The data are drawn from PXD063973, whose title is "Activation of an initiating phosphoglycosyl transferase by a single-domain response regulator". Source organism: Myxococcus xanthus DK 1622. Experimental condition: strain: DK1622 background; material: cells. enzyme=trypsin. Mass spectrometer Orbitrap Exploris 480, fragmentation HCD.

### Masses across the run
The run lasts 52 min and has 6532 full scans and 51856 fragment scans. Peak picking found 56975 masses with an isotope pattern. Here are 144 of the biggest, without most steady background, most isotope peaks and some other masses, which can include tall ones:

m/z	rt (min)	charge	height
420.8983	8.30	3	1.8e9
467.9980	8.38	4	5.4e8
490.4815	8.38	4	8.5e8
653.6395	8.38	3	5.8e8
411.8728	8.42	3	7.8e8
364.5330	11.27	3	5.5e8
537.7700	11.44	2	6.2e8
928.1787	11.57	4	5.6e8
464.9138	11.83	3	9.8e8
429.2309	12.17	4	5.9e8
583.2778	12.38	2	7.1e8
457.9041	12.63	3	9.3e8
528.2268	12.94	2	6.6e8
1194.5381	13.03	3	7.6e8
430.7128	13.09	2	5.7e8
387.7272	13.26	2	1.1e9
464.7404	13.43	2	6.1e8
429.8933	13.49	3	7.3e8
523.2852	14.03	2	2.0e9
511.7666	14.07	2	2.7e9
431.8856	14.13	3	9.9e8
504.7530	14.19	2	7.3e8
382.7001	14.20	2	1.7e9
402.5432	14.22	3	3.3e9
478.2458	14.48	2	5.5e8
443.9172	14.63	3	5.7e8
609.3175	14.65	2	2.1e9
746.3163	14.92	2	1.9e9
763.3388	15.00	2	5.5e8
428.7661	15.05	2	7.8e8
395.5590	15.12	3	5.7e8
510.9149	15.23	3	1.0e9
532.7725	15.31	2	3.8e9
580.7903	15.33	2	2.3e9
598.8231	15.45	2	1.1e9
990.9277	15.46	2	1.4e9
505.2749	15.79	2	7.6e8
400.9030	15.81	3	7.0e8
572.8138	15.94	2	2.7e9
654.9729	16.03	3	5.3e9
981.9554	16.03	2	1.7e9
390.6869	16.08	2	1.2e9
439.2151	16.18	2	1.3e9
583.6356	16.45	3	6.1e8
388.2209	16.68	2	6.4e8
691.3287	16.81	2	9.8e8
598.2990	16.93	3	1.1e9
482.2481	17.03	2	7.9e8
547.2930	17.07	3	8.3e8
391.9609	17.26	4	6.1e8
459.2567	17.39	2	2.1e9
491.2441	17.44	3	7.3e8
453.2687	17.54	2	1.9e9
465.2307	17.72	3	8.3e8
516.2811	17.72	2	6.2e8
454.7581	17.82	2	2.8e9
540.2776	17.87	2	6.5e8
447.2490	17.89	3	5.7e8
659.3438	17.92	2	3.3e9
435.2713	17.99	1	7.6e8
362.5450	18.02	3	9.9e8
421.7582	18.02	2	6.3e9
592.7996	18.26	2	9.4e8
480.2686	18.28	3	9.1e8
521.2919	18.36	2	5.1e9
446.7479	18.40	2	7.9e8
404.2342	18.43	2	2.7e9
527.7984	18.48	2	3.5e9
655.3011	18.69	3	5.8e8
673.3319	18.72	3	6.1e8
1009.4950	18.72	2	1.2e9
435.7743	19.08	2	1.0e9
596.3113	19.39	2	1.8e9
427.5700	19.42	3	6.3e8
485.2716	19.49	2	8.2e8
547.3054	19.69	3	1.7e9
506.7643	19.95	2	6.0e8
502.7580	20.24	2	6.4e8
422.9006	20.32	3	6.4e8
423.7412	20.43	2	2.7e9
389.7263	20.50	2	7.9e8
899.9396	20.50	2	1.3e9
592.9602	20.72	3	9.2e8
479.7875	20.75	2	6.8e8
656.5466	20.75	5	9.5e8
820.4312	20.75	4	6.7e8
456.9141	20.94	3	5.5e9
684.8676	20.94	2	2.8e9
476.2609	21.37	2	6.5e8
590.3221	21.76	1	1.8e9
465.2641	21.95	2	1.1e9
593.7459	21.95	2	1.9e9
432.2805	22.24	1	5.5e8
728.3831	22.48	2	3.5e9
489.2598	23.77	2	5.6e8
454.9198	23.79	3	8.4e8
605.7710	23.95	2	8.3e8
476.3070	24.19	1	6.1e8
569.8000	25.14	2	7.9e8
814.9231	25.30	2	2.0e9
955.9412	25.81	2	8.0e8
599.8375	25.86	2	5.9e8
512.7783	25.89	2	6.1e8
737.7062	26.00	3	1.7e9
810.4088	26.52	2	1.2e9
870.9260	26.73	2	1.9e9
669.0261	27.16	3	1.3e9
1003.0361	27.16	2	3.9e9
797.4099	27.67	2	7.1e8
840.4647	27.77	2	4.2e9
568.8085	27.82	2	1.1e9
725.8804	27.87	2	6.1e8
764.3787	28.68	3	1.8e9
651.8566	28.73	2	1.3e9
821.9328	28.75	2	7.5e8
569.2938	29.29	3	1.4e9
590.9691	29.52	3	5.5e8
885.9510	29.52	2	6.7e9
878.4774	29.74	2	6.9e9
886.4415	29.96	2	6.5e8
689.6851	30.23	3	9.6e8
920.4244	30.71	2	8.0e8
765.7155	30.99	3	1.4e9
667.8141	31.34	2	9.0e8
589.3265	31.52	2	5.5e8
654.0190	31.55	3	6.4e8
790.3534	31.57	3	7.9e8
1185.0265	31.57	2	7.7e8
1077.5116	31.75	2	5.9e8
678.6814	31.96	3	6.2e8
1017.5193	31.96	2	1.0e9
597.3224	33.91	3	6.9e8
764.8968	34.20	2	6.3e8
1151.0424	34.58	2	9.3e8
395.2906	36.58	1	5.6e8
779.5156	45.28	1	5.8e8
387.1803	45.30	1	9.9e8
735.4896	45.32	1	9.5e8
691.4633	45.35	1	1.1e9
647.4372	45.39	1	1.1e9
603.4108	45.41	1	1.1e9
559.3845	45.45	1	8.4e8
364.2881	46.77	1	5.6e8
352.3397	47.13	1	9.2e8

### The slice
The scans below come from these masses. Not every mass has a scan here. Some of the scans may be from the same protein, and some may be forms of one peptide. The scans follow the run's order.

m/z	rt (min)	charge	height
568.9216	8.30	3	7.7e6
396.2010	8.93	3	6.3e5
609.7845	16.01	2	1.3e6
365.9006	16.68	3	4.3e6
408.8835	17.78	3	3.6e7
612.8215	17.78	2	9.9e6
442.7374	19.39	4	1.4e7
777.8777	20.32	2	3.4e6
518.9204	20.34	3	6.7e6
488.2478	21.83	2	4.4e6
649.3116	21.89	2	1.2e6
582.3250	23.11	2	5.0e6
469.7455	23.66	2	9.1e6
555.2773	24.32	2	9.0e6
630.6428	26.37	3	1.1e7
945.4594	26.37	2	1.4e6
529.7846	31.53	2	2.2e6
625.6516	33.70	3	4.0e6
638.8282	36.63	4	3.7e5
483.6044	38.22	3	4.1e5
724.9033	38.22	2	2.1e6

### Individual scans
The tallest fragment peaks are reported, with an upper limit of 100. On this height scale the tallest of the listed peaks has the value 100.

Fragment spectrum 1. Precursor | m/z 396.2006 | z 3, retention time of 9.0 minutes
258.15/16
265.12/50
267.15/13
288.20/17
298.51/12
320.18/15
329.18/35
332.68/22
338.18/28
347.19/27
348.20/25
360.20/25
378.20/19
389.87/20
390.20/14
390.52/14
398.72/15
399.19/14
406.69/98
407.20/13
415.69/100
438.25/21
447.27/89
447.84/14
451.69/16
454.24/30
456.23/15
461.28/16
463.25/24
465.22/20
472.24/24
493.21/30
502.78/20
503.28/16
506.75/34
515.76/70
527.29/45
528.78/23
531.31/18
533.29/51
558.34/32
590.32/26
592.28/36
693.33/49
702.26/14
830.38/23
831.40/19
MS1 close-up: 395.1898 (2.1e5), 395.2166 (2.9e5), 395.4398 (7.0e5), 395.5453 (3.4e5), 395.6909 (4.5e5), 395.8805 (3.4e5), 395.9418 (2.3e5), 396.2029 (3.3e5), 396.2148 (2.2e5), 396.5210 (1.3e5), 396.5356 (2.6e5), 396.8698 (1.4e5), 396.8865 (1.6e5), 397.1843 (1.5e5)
Best candidate: GVTVHTVGC[Carbamidomethyl]EK
Reliability: 0.99
From: GTP pyrophosphokinase (relA, O52177)
Peak labels: 415.69 [y_7++] | 406.69 [y_7-H2O++] | 515.76 [y_9++] | 693.33 [y_6+] | 592.28 [y_5+] | 506.75 [y_9-H2O++] | 493.21 [y_4+] | 338.18 [internal-TVH] | 830.38 [y_7+] | 465.22 [y_8++] | 258.15 [b_3+] | 456.23 [b_9++] | 390.20 [prec-H2O+++] | 390.52 [prec-NH3+++]

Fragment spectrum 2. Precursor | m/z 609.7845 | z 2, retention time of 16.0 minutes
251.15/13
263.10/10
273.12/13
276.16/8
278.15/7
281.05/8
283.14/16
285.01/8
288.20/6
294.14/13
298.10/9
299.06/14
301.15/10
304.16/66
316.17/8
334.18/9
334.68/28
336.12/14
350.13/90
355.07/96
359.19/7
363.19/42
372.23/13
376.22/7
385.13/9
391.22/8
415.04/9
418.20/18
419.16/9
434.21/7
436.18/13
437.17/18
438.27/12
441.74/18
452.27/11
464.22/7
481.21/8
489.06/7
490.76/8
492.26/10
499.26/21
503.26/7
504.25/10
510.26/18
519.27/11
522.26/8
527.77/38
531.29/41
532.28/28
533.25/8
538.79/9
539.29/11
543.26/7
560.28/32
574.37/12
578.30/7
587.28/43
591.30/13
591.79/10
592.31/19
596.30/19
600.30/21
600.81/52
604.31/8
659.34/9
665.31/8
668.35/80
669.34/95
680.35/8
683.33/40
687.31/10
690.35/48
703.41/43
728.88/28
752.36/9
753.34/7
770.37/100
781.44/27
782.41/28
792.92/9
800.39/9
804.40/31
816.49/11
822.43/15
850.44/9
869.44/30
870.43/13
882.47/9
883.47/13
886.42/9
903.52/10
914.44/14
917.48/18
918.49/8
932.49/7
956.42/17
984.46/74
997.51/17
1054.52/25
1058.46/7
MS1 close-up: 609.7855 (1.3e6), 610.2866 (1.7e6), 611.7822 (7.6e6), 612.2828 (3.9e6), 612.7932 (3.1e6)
Best candidate: SFDVSSGYQTK
Reliability: 0.99
From: GAF domain protein (MXAN_6298, Q1CYV0)
Peak labels: 770.37 [y_7+] | 350.13 [b_3+] | 984.46 [y_9+] | 683.33 [y_6+] | 869.44 [y_8+] | 596.30 [y_5+] | 436.18 [internal-SGYQ] | 539.29 [y_4+] | 752.36 [y_7-H2O+] | 665.31 [y_6-H2O+] | 522.26 [y_4-NH3+] | 753.34 [y_7-NH3+] | 376.22 [y_3+] | 578.30 [y_5-H2O+] | 359.19 [y_3-NH3+]

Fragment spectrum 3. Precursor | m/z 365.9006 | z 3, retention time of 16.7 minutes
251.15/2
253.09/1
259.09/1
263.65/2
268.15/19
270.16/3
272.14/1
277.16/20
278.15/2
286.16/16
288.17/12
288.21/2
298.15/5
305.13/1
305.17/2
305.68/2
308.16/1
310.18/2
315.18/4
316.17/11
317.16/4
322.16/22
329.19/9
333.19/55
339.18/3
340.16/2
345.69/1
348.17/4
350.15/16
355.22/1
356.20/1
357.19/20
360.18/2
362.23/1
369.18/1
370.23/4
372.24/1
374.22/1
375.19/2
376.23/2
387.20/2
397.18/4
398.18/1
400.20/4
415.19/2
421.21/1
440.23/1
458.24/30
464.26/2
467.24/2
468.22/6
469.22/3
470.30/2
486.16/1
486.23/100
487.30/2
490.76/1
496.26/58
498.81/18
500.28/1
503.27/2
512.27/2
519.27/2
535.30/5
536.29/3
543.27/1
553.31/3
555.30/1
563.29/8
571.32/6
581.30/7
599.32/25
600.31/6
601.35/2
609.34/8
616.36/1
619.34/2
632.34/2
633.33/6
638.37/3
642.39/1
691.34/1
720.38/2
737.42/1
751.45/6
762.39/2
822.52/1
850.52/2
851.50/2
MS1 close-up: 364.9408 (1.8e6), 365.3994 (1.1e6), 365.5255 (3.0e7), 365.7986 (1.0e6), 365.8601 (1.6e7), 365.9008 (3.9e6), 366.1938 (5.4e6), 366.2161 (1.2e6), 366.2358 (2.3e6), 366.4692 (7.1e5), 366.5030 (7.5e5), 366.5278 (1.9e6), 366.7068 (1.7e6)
Best candidate: VGVREPVLVK
Reliability: 0.50
From: GAF domain protein (MXAN_6298, Q1CYV0), if the peptide is right
Peak labels: 498.81 [y_9++] | 638.37 [b_6+] | 470.30 [y_8++] | 850.52 [b_8+] | 822.52 [y_7-H2O+] | 737.42 [b_7+]

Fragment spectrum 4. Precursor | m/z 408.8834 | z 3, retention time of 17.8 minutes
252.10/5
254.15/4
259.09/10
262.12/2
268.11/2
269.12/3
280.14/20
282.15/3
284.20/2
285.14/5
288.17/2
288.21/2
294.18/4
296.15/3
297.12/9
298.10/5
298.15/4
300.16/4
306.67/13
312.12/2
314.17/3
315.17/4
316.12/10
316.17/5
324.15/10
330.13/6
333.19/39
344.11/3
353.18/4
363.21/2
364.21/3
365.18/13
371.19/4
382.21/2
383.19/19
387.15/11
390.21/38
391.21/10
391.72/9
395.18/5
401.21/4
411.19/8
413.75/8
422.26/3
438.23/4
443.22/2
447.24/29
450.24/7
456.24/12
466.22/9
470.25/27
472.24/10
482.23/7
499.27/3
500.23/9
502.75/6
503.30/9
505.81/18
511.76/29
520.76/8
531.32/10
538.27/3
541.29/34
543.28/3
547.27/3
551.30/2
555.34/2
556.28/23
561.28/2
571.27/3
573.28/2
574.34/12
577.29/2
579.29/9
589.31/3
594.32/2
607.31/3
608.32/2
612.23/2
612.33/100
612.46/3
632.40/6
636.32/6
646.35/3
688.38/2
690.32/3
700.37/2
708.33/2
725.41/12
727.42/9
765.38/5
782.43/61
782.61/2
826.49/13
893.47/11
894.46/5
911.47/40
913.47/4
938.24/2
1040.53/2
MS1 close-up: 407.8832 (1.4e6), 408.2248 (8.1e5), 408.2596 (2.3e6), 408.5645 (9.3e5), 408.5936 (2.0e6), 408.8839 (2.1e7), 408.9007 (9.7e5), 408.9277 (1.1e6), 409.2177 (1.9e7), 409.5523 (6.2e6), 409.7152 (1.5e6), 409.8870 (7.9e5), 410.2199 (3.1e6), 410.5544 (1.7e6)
Best candidate: IAEEGIAAHWK
Reliability: 0.99
From: GTP pyrophosphokinase (relA, O52177)
Peak labels: 612.33 [y_5+] | 782.43 [y_7+] | 911.47 [y_8+] | 333.19 [y_2+] | 541.29 [y_4+] | 447.24 [y_8-H2O++] | 511.76 [y_9-H2O++] | 470.25 [y_3+] | 556.28 [y_10++] | 280.14 [internal-AAH] | 306.67 [y_5++] | 725.41 [y_6+] | 456.24 [y_8++] | 893.47 [y_8-H2O+] | 387.15 [internal-AEEG] | 259.09 [internal-EE] | 472.24 [a_5+] | 324.15 [internal-HW] | 316.12 [internal-EEG] | 391.72 [y_7++] | 466.22 [internal-AAHW] | 500.23 [b_5+] | 520.76 [y_9++] | 482.23 [b_5-H2O+] | 330.13 [internal-AEE] | 894.46 [y_8-NH3+] | 316.17 [y_2-NH3+] | 298.10 [internal-EEG-H2O] | 395.18 [internal-AHW] | 300.16 [internal-EGI] | 298.15 [y_5-NH3++] | 371.19 [internal-EGIA] | 296.15 [internal-HW-CO] | 314.17 [b_3+] | 547.27 [y_10-H2O++] | 282.15 [internal-EGI-H2O] | 363.21 [y_6++] | 1040.53 [y_9+] | 443.22 [b_4+] | 312.12 [internal-AEE-H2O]

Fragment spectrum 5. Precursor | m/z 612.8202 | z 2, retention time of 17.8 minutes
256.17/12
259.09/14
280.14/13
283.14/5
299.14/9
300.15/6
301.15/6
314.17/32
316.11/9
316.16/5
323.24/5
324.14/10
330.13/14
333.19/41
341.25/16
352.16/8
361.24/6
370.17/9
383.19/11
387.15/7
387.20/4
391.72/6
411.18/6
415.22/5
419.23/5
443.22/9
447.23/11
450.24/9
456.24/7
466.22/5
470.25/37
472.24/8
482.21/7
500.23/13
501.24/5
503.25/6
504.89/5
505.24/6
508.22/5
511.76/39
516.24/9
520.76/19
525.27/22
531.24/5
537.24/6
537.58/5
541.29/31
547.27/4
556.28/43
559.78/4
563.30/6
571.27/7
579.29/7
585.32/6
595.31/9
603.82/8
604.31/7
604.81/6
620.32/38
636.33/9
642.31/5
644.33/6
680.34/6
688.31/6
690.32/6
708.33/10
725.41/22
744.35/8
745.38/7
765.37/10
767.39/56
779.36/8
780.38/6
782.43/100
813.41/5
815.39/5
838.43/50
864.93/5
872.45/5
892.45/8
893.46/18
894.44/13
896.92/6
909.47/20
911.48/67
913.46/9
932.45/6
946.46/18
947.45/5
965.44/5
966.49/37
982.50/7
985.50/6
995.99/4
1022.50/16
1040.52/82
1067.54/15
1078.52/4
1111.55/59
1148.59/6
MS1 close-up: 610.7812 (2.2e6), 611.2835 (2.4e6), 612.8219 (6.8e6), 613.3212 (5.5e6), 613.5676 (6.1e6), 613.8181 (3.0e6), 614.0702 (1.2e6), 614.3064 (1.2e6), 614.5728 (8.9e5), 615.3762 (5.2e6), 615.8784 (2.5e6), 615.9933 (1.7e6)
Same neutral mass as scan 4, in a different charge state and at about the same time. Shared peaks include scan 4's y_6+, y_7+, y_7++, y_8+, y_8++, y_9+, y_9++ and y_10++.
Best candidate: IAEEGIAAHWK
Reliability: 0.99
From: GTP pyrophosphokinase (relA, O52177)
Peak labels: 782.43 [y_7+] | 1040.52 [y_9+] | 911.48 [y_8+] | 1111.55 [y_10+] | 556.28 [y_10++] | 333.19 [y_2+] | 511.76 [y_9-H2O++] | 470.25 [y_3+] | 314.17 [b_3+] | 541.29 [y_4+] | 725.41 [y_6+] | 520.76 [y_9++] | 893.46 [y_8-H2O+] | 1022.50 [y_9-H2O+] | 259.09 [internal-EE] | 330.13 [internal-AEE] | 894.44 [y_8-NH3+] | 280.14 [internal-AAH] | 500.23 [b_5+] | 256.17 [internal-IAA] | 447.23 [y_8-H2O++] | 324.14 [internal-HW] | 316.11 [internal-EEG] | 443.22 [b_4+] | 595.31 [b_6-H2O+] | 603.82 [prec-H2O++] | 472.24 [a_5+] | 892.45 [b_9+] | 456.24 [y_8++] | 387.15 [internal-AEEG] | 604.31 [prec-NH3++] | 391.72 [y_7++] | 300.15 [internal-EGI] | 316.16 [y_2-NH3+] | 466.22 [internal-AAHW] | 415.22 [a_4+] | 1078.52 [b_10+] | 547.27 [y_10-H2O++]

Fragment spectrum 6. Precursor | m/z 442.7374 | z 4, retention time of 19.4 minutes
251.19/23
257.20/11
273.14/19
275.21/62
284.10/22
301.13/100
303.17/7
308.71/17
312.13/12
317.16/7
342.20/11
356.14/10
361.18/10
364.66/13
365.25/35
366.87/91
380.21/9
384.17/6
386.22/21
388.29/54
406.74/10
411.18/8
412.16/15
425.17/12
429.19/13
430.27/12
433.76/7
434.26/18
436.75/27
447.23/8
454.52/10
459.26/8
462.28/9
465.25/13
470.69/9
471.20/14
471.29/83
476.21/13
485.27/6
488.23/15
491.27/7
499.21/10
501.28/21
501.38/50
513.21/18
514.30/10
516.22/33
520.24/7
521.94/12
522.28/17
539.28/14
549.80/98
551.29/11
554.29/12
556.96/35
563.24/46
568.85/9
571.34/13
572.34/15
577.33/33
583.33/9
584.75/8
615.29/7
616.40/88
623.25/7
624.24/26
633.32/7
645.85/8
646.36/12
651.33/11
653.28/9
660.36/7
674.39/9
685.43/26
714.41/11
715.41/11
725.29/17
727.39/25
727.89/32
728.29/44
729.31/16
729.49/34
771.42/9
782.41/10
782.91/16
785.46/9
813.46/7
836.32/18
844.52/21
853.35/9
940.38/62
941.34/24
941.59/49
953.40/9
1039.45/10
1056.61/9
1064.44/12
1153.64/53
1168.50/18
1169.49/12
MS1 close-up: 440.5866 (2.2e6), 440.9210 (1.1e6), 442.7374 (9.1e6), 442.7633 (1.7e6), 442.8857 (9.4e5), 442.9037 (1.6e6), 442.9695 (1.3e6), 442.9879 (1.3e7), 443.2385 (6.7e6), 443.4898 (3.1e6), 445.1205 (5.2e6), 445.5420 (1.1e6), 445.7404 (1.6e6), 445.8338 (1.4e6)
Best candidate: VSQYHPDPDLDIIKK
Reliability: 0.99
From: GTP pyrophosphokinase (relA, O52177)
Peak labels: 616.40 [y_5+] | 471.29 [y_8++] | 275.21 [y_2+] | 388.29 [y_3+] | 1153.64 [y_10+] | 501.38 [y_4+] | 365.25 [y_6++] | 556.96 [y_14+++] | 729.49 [y_6+] | 577.33 [y_10++] | 727.89 [y_12++ M+1] | 727.39 [y_12++] | 251.19 [y_4++] | 844.52 [y_7+] | 513.21 [internal-YHPD] | 308.71 [y_5++] | 782.91 [y_13-NH3++] | 425.17 [internal-PDPD] | 646.36 [y_11++ M+1] | 342.20 [internal-LDI] | 257.20 [y_2-H2O+] | 782.41 [y_13-H2O++] | 1039.45 [b_9+] | 462.28 [y_8-H2O++] | 1056.61 [y_9+] | 645.85 [y_11++] | 615.29 [b_5+] | 485.27 [y_12+++]

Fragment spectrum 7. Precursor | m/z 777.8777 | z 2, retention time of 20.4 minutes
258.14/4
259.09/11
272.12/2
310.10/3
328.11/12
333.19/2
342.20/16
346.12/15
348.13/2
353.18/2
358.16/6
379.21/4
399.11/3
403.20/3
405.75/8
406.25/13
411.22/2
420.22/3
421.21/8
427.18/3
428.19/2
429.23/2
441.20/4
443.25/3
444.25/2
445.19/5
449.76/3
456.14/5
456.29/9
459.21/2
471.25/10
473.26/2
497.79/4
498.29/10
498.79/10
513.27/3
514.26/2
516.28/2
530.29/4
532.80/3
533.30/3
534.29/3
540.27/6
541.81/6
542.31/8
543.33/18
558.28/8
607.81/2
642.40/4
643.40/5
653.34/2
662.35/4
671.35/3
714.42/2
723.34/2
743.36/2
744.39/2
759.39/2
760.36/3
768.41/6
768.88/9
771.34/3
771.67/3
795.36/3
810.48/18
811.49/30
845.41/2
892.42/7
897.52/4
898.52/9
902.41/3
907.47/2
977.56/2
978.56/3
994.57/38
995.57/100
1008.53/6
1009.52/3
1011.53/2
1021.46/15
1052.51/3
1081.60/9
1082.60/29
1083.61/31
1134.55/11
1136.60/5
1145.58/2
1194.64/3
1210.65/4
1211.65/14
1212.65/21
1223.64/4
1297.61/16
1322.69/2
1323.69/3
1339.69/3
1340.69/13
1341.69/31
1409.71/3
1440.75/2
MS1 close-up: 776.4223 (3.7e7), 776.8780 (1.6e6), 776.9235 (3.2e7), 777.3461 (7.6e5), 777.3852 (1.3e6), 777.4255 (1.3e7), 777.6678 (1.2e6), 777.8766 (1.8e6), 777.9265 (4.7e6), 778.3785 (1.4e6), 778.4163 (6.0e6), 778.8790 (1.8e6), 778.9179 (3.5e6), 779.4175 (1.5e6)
Best candidate: EKYIEDTC[Carbamidomethyl]DLIR
Reliability: 0.90
From: GTP pyrophosphokinase (relA, O52177)
Peak labels: 1297.61 [y_10+] | 1021.46 [y_8+] | 1134.55 [y_9+] | 768.88 [prec-H2O++] | 421.21 [b_3+] | 892.42 [y_7+] | 258.14 [b_2+] | 403.20 [b_3-H2O+] | 534.29 [b_4+] | 759.39 [y_6-H2O+] | 516.28 [b_4-H2O+]
Likely also present: IVEESPSPAVSPALR (2+), giving 342.20 [b_3+] | 456.29 [y_4+] | 471.25 [b_4+] | 543.33 [y_5+] | 558.28 [b_5+] | 810.48 [y_8+] | 994.57 [y_10+] | 1009.52 [b_10+] | 1081.60 [y_11+] | 1339.69 [y_13+]

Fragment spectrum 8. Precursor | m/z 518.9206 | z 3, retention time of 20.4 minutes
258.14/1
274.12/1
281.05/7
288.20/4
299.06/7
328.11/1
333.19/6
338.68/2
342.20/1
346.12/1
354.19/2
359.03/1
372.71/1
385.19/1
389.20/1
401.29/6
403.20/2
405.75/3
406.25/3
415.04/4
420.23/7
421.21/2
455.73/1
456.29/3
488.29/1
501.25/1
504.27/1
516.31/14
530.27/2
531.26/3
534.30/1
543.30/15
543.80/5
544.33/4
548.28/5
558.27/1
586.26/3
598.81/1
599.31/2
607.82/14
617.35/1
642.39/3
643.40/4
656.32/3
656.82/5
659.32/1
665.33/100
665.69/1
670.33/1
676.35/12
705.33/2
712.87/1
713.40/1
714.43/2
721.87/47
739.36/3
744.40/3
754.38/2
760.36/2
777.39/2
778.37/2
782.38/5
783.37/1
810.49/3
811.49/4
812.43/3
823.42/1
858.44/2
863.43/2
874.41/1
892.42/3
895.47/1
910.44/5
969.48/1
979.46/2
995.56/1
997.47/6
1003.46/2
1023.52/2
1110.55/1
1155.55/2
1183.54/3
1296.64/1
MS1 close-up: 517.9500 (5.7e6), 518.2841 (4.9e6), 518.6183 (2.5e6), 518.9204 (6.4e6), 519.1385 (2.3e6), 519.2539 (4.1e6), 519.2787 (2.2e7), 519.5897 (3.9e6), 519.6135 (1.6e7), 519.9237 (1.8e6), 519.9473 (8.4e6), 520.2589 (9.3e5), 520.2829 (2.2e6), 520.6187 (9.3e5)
The same neutral mass as scan 7, at another charge and at about the same time. The peaks in common include that scan's b_2+, b_3+, b_4+ and y_7+.
Best candidate: EKYIEDTC[Carbamidomethyl]DLIR
Reliability: 0.99
From: GTP pyrophosphokinase (relA, O52177)
Peak labels: 516.31 [y_4+] | 676.35 [y_5+] | 401.29 [y_3+] | 288.20 [y_2+] | 892.42 [y_7+] | 777.39 [y_6+] | 338.68 [y_5++] | 403.20 [b_3-H2O+] | 778.37 [b_6+] | 421.21 [b_3+] | 760.36 [b_6-H2O+] | 1003.46 [y_8-H2O+] | 874.41 [y_7-H2O+] | 389.20 [y_6++] | 659.32 [y_5-NH3+] | 258.14 [b_2+] | 534.30 [b_4+]
Likely also present: LLDEARNPVQSWK (3+), giving 333.19 [y_2+] | 342.20 [b_3+] | 420.23 [y_3+] | 548.28 [y_4+] | 744.40 [y_6+] | 812.43 [b_7+] | 858.44 [y_7+]

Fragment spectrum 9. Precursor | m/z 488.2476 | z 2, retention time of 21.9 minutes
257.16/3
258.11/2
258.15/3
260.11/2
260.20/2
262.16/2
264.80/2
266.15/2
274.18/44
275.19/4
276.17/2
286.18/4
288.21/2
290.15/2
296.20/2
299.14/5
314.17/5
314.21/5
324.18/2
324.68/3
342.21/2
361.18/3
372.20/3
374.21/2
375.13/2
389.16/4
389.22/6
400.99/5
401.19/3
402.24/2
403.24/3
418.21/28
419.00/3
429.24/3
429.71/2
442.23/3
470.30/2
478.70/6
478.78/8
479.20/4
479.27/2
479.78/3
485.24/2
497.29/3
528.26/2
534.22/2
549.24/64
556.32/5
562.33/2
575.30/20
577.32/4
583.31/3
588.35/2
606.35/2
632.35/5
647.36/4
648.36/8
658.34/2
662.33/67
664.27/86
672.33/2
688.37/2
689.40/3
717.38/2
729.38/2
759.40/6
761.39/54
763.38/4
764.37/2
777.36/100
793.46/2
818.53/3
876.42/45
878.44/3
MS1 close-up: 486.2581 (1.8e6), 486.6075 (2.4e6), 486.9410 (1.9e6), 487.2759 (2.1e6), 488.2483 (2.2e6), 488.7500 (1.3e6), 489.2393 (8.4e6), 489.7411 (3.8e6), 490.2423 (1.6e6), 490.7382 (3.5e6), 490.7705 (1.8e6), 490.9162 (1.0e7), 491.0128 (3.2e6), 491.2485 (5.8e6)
Best candidate: VDVSWDVR
Reliability: 0.99
From: GTP pyrophosphokinase (relA, O52177)
Peak labels: 662.33 [y_5+] | 761.39 [y_6+] | 876.42 [y_7+] | 274.18 [y_2+] | 575.30 [y_4+] | 389.22 [y_3+] | 314.17 [b_3+] | 286.18 [a_3+] | 257.16 [y_2-NH3+] | 372.20 [y_6-H2O++] | 429.71 [y_7-H2O++]

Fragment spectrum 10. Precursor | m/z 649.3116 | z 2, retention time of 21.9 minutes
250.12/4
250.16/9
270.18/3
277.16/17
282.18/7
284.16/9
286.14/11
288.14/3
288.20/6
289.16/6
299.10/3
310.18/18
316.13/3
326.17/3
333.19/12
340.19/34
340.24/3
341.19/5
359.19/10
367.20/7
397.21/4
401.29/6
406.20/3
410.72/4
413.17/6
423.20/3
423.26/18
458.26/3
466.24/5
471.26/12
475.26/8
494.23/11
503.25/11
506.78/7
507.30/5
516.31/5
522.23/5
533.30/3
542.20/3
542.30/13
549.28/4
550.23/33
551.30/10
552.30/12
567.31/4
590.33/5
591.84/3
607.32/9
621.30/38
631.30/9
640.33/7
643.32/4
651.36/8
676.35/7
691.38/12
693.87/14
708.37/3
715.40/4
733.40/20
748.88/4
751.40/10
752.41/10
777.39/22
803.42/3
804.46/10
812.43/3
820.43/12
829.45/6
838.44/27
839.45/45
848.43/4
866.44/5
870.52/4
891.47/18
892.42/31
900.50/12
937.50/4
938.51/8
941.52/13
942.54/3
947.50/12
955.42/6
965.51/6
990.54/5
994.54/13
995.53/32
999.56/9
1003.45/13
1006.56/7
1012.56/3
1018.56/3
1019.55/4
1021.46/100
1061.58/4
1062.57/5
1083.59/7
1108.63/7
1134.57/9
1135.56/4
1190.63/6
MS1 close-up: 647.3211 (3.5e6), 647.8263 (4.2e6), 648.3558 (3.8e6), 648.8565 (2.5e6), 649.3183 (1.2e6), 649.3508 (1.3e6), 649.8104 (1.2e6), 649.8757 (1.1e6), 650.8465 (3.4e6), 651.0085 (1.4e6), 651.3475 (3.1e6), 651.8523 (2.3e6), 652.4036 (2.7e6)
Compared with scan 8, the neutral mass is about 257.13 Da lighter. The peaks in common include scan 8's y_2+, y_3+, y_4+, y_5+, y_6+ and y_7+.
Best candidate: YIEDTC[Carbamidomethyl]DLIR
Reliability: 0.90
From: GTP pyrophosphokinase (relA, O52177)
Peak labels: 1021.46 [y_8+] | 892.42 [y_7+] | 777.39 [y_6+] | 277.16 [b_2+] | 1003.45 [y_8-H2O+] | 1134.57 [y_9+] | 676.35 [y_5+] | 288.20 [y_2+] | 401.29 [y_3+] | 516.31 [y_4+] | 406.20 [b_3+]

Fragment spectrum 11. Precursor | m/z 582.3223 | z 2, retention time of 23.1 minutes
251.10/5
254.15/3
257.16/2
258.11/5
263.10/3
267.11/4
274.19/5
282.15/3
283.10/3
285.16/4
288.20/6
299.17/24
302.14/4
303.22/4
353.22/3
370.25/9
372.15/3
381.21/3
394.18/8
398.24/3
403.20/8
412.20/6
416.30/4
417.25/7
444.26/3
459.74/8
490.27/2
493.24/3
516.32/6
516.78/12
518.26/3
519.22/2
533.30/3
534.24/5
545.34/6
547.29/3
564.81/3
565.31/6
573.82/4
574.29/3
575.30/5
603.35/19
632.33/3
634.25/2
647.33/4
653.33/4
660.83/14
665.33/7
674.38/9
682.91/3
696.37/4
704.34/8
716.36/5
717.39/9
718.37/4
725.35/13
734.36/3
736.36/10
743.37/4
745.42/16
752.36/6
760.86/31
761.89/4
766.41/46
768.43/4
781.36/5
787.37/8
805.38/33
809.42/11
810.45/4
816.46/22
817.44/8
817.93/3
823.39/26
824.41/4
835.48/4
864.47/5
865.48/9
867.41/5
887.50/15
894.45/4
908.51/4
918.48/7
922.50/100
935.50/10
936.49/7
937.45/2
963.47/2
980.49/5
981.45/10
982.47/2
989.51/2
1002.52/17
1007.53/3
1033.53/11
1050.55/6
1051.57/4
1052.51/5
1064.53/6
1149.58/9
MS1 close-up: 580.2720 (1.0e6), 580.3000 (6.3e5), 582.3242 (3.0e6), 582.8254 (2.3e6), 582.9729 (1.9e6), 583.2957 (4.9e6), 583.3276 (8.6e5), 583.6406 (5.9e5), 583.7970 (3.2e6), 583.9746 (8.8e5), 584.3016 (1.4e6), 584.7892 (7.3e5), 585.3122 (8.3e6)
Best candidate: LQGVYSVERI
Reliability: 0.99
From: GTP pyrophosphokinase (relA, O52177)
Peak labels: 922.50 [y_8+] | 766.41 [y_6+] | 299.17 [b_3+] | 603.35 [y_5+] | 516.78 [b_9++] | 1033.53 [y_9-NH3+] | 865.48 [y_7+] | 370.25 [a_4+] | 417.25 [y_3+] | 288.20 [y_2+] | 1050.55 [y_9+] | 516.32 [y_4+] | 285.16 [internal-QGV] | 573.82 [prec-NH3++] | 398.24 [b_4+] | 282.15 [b_3-NH3+] | 381.21 [b_4-NH3+]
Likely also present: LLAEGNFDAAAEEIRK (3+), giving 303.22 [y_2+] | 545.34 [y_4+] | 674.38 [y_5+] | 745.42 [y_6+] | 816.46 [y_7+] | 887.50 [y_8+] | 1002.52 [y_9+]

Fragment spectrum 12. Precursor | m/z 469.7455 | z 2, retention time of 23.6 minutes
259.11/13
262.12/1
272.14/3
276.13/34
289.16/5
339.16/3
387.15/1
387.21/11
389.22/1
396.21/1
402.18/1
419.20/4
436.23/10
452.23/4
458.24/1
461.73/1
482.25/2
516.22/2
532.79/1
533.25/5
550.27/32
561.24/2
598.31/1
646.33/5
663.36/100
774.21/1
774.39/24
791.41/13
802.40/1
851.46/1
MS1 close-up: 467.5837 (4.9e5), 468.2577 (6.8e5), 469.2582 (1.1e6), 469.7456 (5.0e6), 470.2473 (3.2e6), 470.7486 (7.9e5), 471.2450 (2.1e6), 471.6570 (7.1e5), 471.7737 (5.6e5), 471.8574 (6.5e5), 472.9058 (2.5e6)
Best candidate: FQLNFNR
Reliability: 0.99
From: GTP pyrophosphokinase (relA, O52177)
Peak labels: 663.36 [y_5+] | 276.13 [b_2+] | 550.27 [y_4+] | 774.39 [y_6-NH3+] | 791.41 [y_6+] | 259.11 [b_2-NH3+] | 436.23 [y_3+] | 289.16 [y_2+] | 646.33 [y_5-NH3+] | 533.25 [y_4-NH3+] | 419.20 [y_3-NH3+] | 272.14 [y_2-NH3+] | 262.12 [internal-NF] | 389.22 [b_3+] | 396.21 [y_6++]

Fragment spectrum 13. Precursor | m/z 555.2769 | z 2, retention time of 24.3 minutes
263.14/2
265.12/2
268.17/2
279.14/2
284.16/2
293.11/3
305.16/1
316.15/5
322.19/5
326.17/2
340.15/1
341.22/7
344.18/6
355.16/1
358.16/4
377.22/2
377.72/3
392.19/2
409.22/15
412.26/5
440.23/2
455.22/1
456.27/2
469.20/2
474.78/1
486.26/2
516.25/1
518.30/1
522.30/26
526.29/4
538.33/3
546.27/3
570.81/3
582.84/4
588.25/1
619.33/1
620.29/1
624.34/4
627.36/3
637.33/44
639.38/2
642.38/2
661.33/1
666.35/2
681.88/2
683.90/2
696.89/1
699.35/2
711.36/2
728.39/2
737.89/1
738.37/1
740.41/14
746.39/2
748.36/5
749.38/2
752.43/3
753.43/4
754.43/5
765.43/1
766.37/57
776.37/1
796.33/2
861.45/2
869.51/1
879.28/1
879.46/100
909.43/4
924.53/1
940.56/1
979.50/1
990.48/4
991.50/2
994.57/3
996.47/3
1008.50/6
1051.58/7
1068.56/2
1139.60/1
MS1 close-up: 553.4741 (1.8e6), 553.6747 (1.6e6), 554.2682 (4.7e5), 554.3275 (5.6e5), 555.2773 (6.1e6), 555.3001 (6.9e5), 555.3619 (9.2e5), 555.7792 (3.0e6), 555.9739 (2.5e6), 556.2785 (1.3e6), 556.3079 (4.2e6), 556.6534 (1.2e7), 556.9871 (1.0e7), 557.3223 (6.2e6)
Best candidate: TELEDLSFR
Reliability: 0.99
From: GTP pyrophosphokinase (relA, O52177)
Peak labels: 879.46 [y_7+] | 766.37 [y_6+] | 637.33 [y_5+] | 522.30 [y_4+] | 409.22 [y_3+] | 1008.50 [y_8+] | 344.18 [b_3+] | 316.15 [internal-DLS] | 748.36 [y_6-H2O+] | 322.19 [y_2+] | 358.16 [internal-LED] | 990.48 [y_8-H2O+] | 546.27 [prec-H2O++] | 326.17 [b_3-H2O+] | 440.23 [y_7++] | 392.19 [y_3-NH3+] | 861.45 [y_7-H2O+] | 588.25 [b_5+] | 340.15 [internal-LED-H2O] | 305.16 [y_2-NH3+]
Likely also present: SVSDILGLEKPDAPPK (3+), giving 341.22 [y_3+] | 412.26 [y_4+] | 624.34 [y_6+] | 752.43 [y_7+] | 1051.58 [y_10+]

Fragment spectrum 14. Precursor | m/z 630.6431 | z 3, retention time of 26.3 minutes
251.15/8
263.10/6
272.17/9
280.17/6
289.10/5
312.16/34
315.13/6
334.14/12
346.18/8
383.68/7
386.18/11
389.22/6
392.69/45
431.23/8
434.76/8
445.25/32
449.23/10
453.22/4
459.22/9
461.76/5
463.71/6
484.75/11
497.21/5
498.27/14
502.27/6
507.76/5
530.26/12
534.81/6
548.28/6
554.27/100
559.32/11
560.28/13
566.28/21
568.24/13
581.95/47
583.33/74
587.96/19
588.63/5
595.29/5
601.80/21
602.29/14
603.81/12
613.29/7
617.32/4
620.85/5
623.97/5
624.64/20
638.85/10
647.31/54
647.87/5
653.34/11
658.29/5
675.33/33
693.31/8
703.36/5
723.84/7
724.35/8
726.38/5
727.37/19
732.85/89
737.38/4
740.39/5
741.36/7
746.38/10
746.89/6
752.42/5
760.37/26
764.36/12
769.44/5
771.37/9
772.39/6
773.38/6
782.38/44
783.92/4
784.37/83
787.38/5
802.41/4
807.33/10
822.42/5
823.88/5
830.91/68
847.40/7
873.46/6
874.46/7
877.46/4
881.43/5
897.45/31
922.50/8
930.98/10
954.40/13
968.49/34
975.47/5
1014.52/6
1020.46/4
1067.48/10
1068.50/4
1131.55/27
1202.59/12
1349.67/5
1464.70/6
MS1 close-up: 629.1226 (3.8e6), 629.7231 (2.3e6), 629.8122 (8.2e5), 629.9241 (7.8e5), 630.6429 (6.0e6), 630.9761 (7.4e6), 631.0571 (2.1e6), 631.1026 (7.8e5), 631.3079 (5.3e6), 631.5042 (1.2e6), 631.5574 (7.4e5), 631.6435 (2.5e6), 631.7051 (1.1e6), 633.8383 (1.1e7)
Best candidate: GATPVDFAYAIHSDVGNR
Reliability: 0.99
From: GTP pyrophosphokinase (relA, O52177)
Peak labels: 554.27 [y_15+++] | 732.85 [y_13++] | 784.37 [y_7+] | 830.91 [y_15++] | 647.31 [y_6+] | 392.69 [y_7++] | 782.38 [y_14++] | 312.16 [internal-PVD] | 968.49 [y_9+] | 675.33 [y_12++] | 445.25 [y_4+] | 897.45 [y_8+] | 1131.55 [y_10+] | 601.80 [y_11++] | 566.28 [y_10++] | 624.64 [prec-H2O+++] | 587.96 [y_16+++] | 560.28 [y_5+] | 530.26 [internal-PVDFA] | 1202.59 [y_11+] | 334.14 [internal-DFA] | 484.75 [y_9++] | 449.23 [y_8++] | 459.22 [internal-PVDF] | 346.18 [y_3+] | 724.35 [y_13-H2O++ M+1] | 251.15 [internal-IH] | 383.68 [y_7-H2O++] | 723.84 [y_13-H2O++] | 741.36 [b_8-H2O+] | 773.38 [y_14-H2O++] | 263.10 [internal-DF] | 1464.70 [y_13+] | 497.21 [internal-DFAY] | 881.43 [y_16++] | 1349.67 [y_12+] | 975.47 [b_10-H2O+]
Likely also present: EDYRNEFLC[Carbamidomethyl]QPAEVPFRPPR (4+), giving 272.17 [y_2+] | 769.44 [y_6+] | 807.33 [b_6+] | 954.40 [b_7+] | 1067.48 [b_8+]

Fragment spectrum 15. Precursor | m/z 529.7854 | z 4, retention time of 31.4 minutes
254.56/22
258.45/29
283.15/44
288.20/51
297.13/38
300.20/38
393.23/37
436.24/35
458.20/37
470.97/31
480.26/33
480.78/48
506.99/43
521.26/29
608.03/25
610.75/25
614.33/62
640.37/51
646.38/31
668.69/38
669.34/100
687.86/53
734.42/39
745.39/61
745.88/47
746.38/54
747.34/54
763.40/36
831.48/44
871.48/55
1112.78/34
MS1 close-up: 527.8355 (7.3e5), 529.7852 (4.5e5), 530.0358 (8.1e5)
Best candidate: IKSQGIDFDQIHDIIAFR
Reliability: 0.90
From: GTP pyrophosphokinase (relA, O52177)
Peak labels: 614.33 [y_10++] | 871.48 [y_7+] | 687.86 [y_11++] | 734.42 [y_6+] | 393.23 [y_3+] | 436.24 [y_7++]

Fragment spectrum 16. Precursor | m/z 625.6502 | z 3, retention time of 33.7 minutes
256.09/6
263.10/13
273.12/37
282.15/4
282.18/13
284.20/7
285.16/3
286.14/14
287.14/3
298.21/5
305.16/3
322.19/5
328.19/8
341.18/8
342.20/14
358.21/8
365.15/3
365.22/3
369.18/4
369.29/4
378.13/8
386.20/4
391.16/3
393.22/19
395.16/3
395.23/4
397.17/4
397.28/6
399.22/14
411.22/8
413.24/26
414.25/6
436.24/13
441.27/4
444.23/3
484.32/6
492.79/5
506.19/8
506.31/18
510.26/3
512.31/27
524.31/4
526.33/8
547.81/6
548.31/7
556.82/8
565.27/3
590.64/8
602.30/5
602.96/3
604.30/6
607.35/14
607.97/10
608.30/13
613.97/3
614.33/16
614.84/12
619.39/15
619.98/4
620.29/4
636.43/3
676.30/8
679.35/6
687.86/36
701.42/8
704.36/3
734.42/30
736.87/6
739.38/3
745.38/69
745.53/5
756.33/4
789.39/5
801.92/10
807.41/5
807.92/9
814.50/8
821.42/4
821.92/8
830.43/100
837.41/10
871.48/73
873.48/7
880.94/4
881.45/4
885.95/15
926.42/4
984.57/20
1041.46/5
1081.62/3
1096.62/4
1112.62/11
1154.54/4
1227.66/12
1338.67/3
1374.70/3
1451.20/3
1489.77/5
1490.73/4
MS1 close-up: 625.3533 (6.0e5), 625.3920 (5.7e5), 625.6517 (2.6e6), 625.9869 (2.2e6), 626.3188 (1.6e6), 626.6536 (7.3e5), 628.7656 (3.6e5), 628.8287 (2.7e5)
Compared with scan 15, this peptide measures about 241.18 Da lighter. The peaks in common include that scan's y_3+, y_6+, y_7+, y_7++, y_10++ and y_11++.
Best candidate: SQGIDFDQIHDIIAFR
Reliability: 0.99
From: GTP pyrophosphokinase (relA, O52177)
Peak labels: 830.43 [y_14++] | 871.48 [y_7+] | 745.38 [y_12++] | 273.12 [b_3+] | 687.86 [y_11++] | 734.42 [y_6+] | 413.24 [internal-DIIA] | 984.57 [y_8+] | 393.22 [y_3+] | 506.31 [y_4+] | 614.33 [y_10++] | 619.39 [y_5+] | 885.95 [y_15-NH3++] | 342.20 [internal-DII] | 286.14 [internal-GID] | 436.24 [y_7++] | 263.10 [internal-DF] | 1227.66 [y_10+] | 1112.62 [y_9+] | 801.92 [y_13++] | 556.82 [y_9++] | 378.13 [internal-DFD] | 358.21 [a_4+] | 821.92 [y_14-NH3++] | 506.19 [internal-DFDQ] | 548.31 [y_9-NH3++] | 547.81 [y_9-H2O++] | 256.09 [b_3-NH3+] | 736.87 [y_12-NH3++] | 679.35 [y_11-NH3++] | 298.21 [internal-IIA] | 322.19 [y_2+] | 492.79 [y_8++] | 619.98 [prec-NH3+++] | 369.18 [b_4-NH3+] | 821.42 [y_14-H2O++] | 386.20 [b_4+] | 391.16 [internal-FDQ] | 305.16 [y_2-NH3+] | 1374.70 [y_11+]

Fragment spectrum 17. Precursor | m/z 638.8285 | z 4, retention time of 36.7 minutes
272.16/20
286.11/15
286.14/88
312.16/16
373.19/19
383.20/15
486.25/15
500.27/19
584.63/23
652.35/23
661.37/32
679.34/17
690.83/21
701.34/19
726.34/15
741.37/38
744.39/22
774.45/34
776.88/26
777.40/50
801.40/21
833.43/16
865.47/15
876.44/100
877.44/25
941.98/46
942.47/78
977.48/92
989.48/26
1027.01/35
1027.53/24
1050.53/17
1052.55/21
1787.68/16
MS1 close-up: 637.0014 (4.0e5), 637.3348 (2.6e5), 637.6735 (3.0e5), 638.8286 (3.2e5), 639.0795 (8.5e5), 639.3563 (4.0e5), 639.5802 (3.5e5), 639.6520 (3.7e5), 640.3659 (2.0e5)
Best candidate: VADLTVAMAQALEHLSTGPYAHTR
Reliability: 0.90
From: GAF domain protein (MXAN_6298, Q1CYV0)
Peak labels: 876.44 [b_17++] | 977.48 [y_18++] | 286.14 [b_3+] | 941.98 [y_17++] | 741.37 [y_13++] | 1027.01 [y_19++] | 989.48 [y_9+] | 776.88 [y_14++] | 584.63 [y_16+++] | 744.39 [y_6+] | 801.40 [y_7+] | 272.16 [internal-TVA] | 500.27 [b_5+] | 373.19 [internal-VAMA] | 486.25 [y_9-H2O++]

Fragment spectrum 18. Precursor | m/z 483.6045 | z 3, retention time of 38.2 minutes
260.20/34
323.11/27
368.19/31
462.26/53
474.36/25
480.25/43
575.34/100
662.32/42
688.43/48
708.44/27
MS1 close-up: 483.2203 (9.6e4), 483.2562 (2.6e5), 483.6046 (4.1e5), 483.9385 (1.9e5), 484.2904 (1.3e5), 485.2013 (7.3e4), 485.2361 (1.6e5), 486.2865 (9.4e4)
Best candidate: AVNTFEVIISDLK
Reliability: 0.90
From: GTP pyrophosphokinase (relA, O52177)
Peak labels: 575.34 [y_5+] | 462.26 [y_4+] | 688.43 [y_6+] | 662.32 [b_6+] | 260.20 [y_2+] | 368.19 [b_4-H2O+]

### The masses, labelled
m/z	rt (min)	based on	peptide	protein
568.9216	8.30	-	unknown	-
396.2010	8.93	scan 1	GVTVHTVGC[Carbamidomethyl]EK	relA
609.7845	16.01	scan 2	SFDVSSGYQTK	GAF domain protein (Q1CYV0)
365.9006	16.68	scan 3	VGVREPVLVK (only a guess)	GAF domain protein (Q1CYV0), if the peptide is right
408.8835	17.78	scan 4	IAEEGIAAHWK	relA
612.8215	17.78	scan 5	IAEEGIAAHWK	relA
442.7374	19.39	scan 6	VSQYHPDPDLDIIKK	relA
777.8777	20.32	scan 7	EKYIEDTC[Carbamidomethyl]DLIR	relA
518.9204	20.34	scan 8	EKYIEDTC[Carbamidomethyl]DLIR	relA
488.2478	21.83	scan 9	VDVSWDVR	relA
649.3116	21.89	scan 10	YIEDTC[Carbamidomethyl]DLIR	relA
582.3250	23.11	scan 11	LQGVYSVERI	relA
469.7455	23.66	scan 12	FQLNFNR	relA
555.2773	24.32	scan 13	TELEDLSFR	relA
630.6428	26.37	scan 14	GATPVDFAYAIHSDVGNR	relA
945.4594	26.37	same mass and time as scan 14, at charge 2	GATPVDFAYAIHSDVGNR	relA
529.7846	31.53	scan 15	IKSQGIDFDQIHDIIAFR	relA
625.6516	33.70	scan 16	SQGIDFDQIHDIIAFR	relA
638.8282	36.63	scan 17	VADLTVAMAQALEHLSTGPYAHTR	GAF domain protein (Q1CYV0)
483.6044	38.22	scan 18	AVNTFEVIISDLK	relA
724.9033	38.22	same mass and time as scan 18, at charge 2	AVNTFEVIISDLK	relA

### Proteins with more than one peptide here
- Scans 1, 4, 5, 6, 7, 8, 9, 10, 11, 12, 13, 14, 15, 16 and 18: 13 peptides of GTP pyrophosphokinase (relA, O52177). These scans cover residues 29-43, 201-209, 231-242, 268-285, 351-361, 423-440, 517-523, 650-660, 670-677, 724-736 and 748-757 of its 757 residues.
- Scans 2 and 17: 2 peptides of GAF domain protein (MXAN_6298, Q1CYV0). These scans cover residues 111-121 and 207-230 of its 500 residues. Scan 3 may belong here too.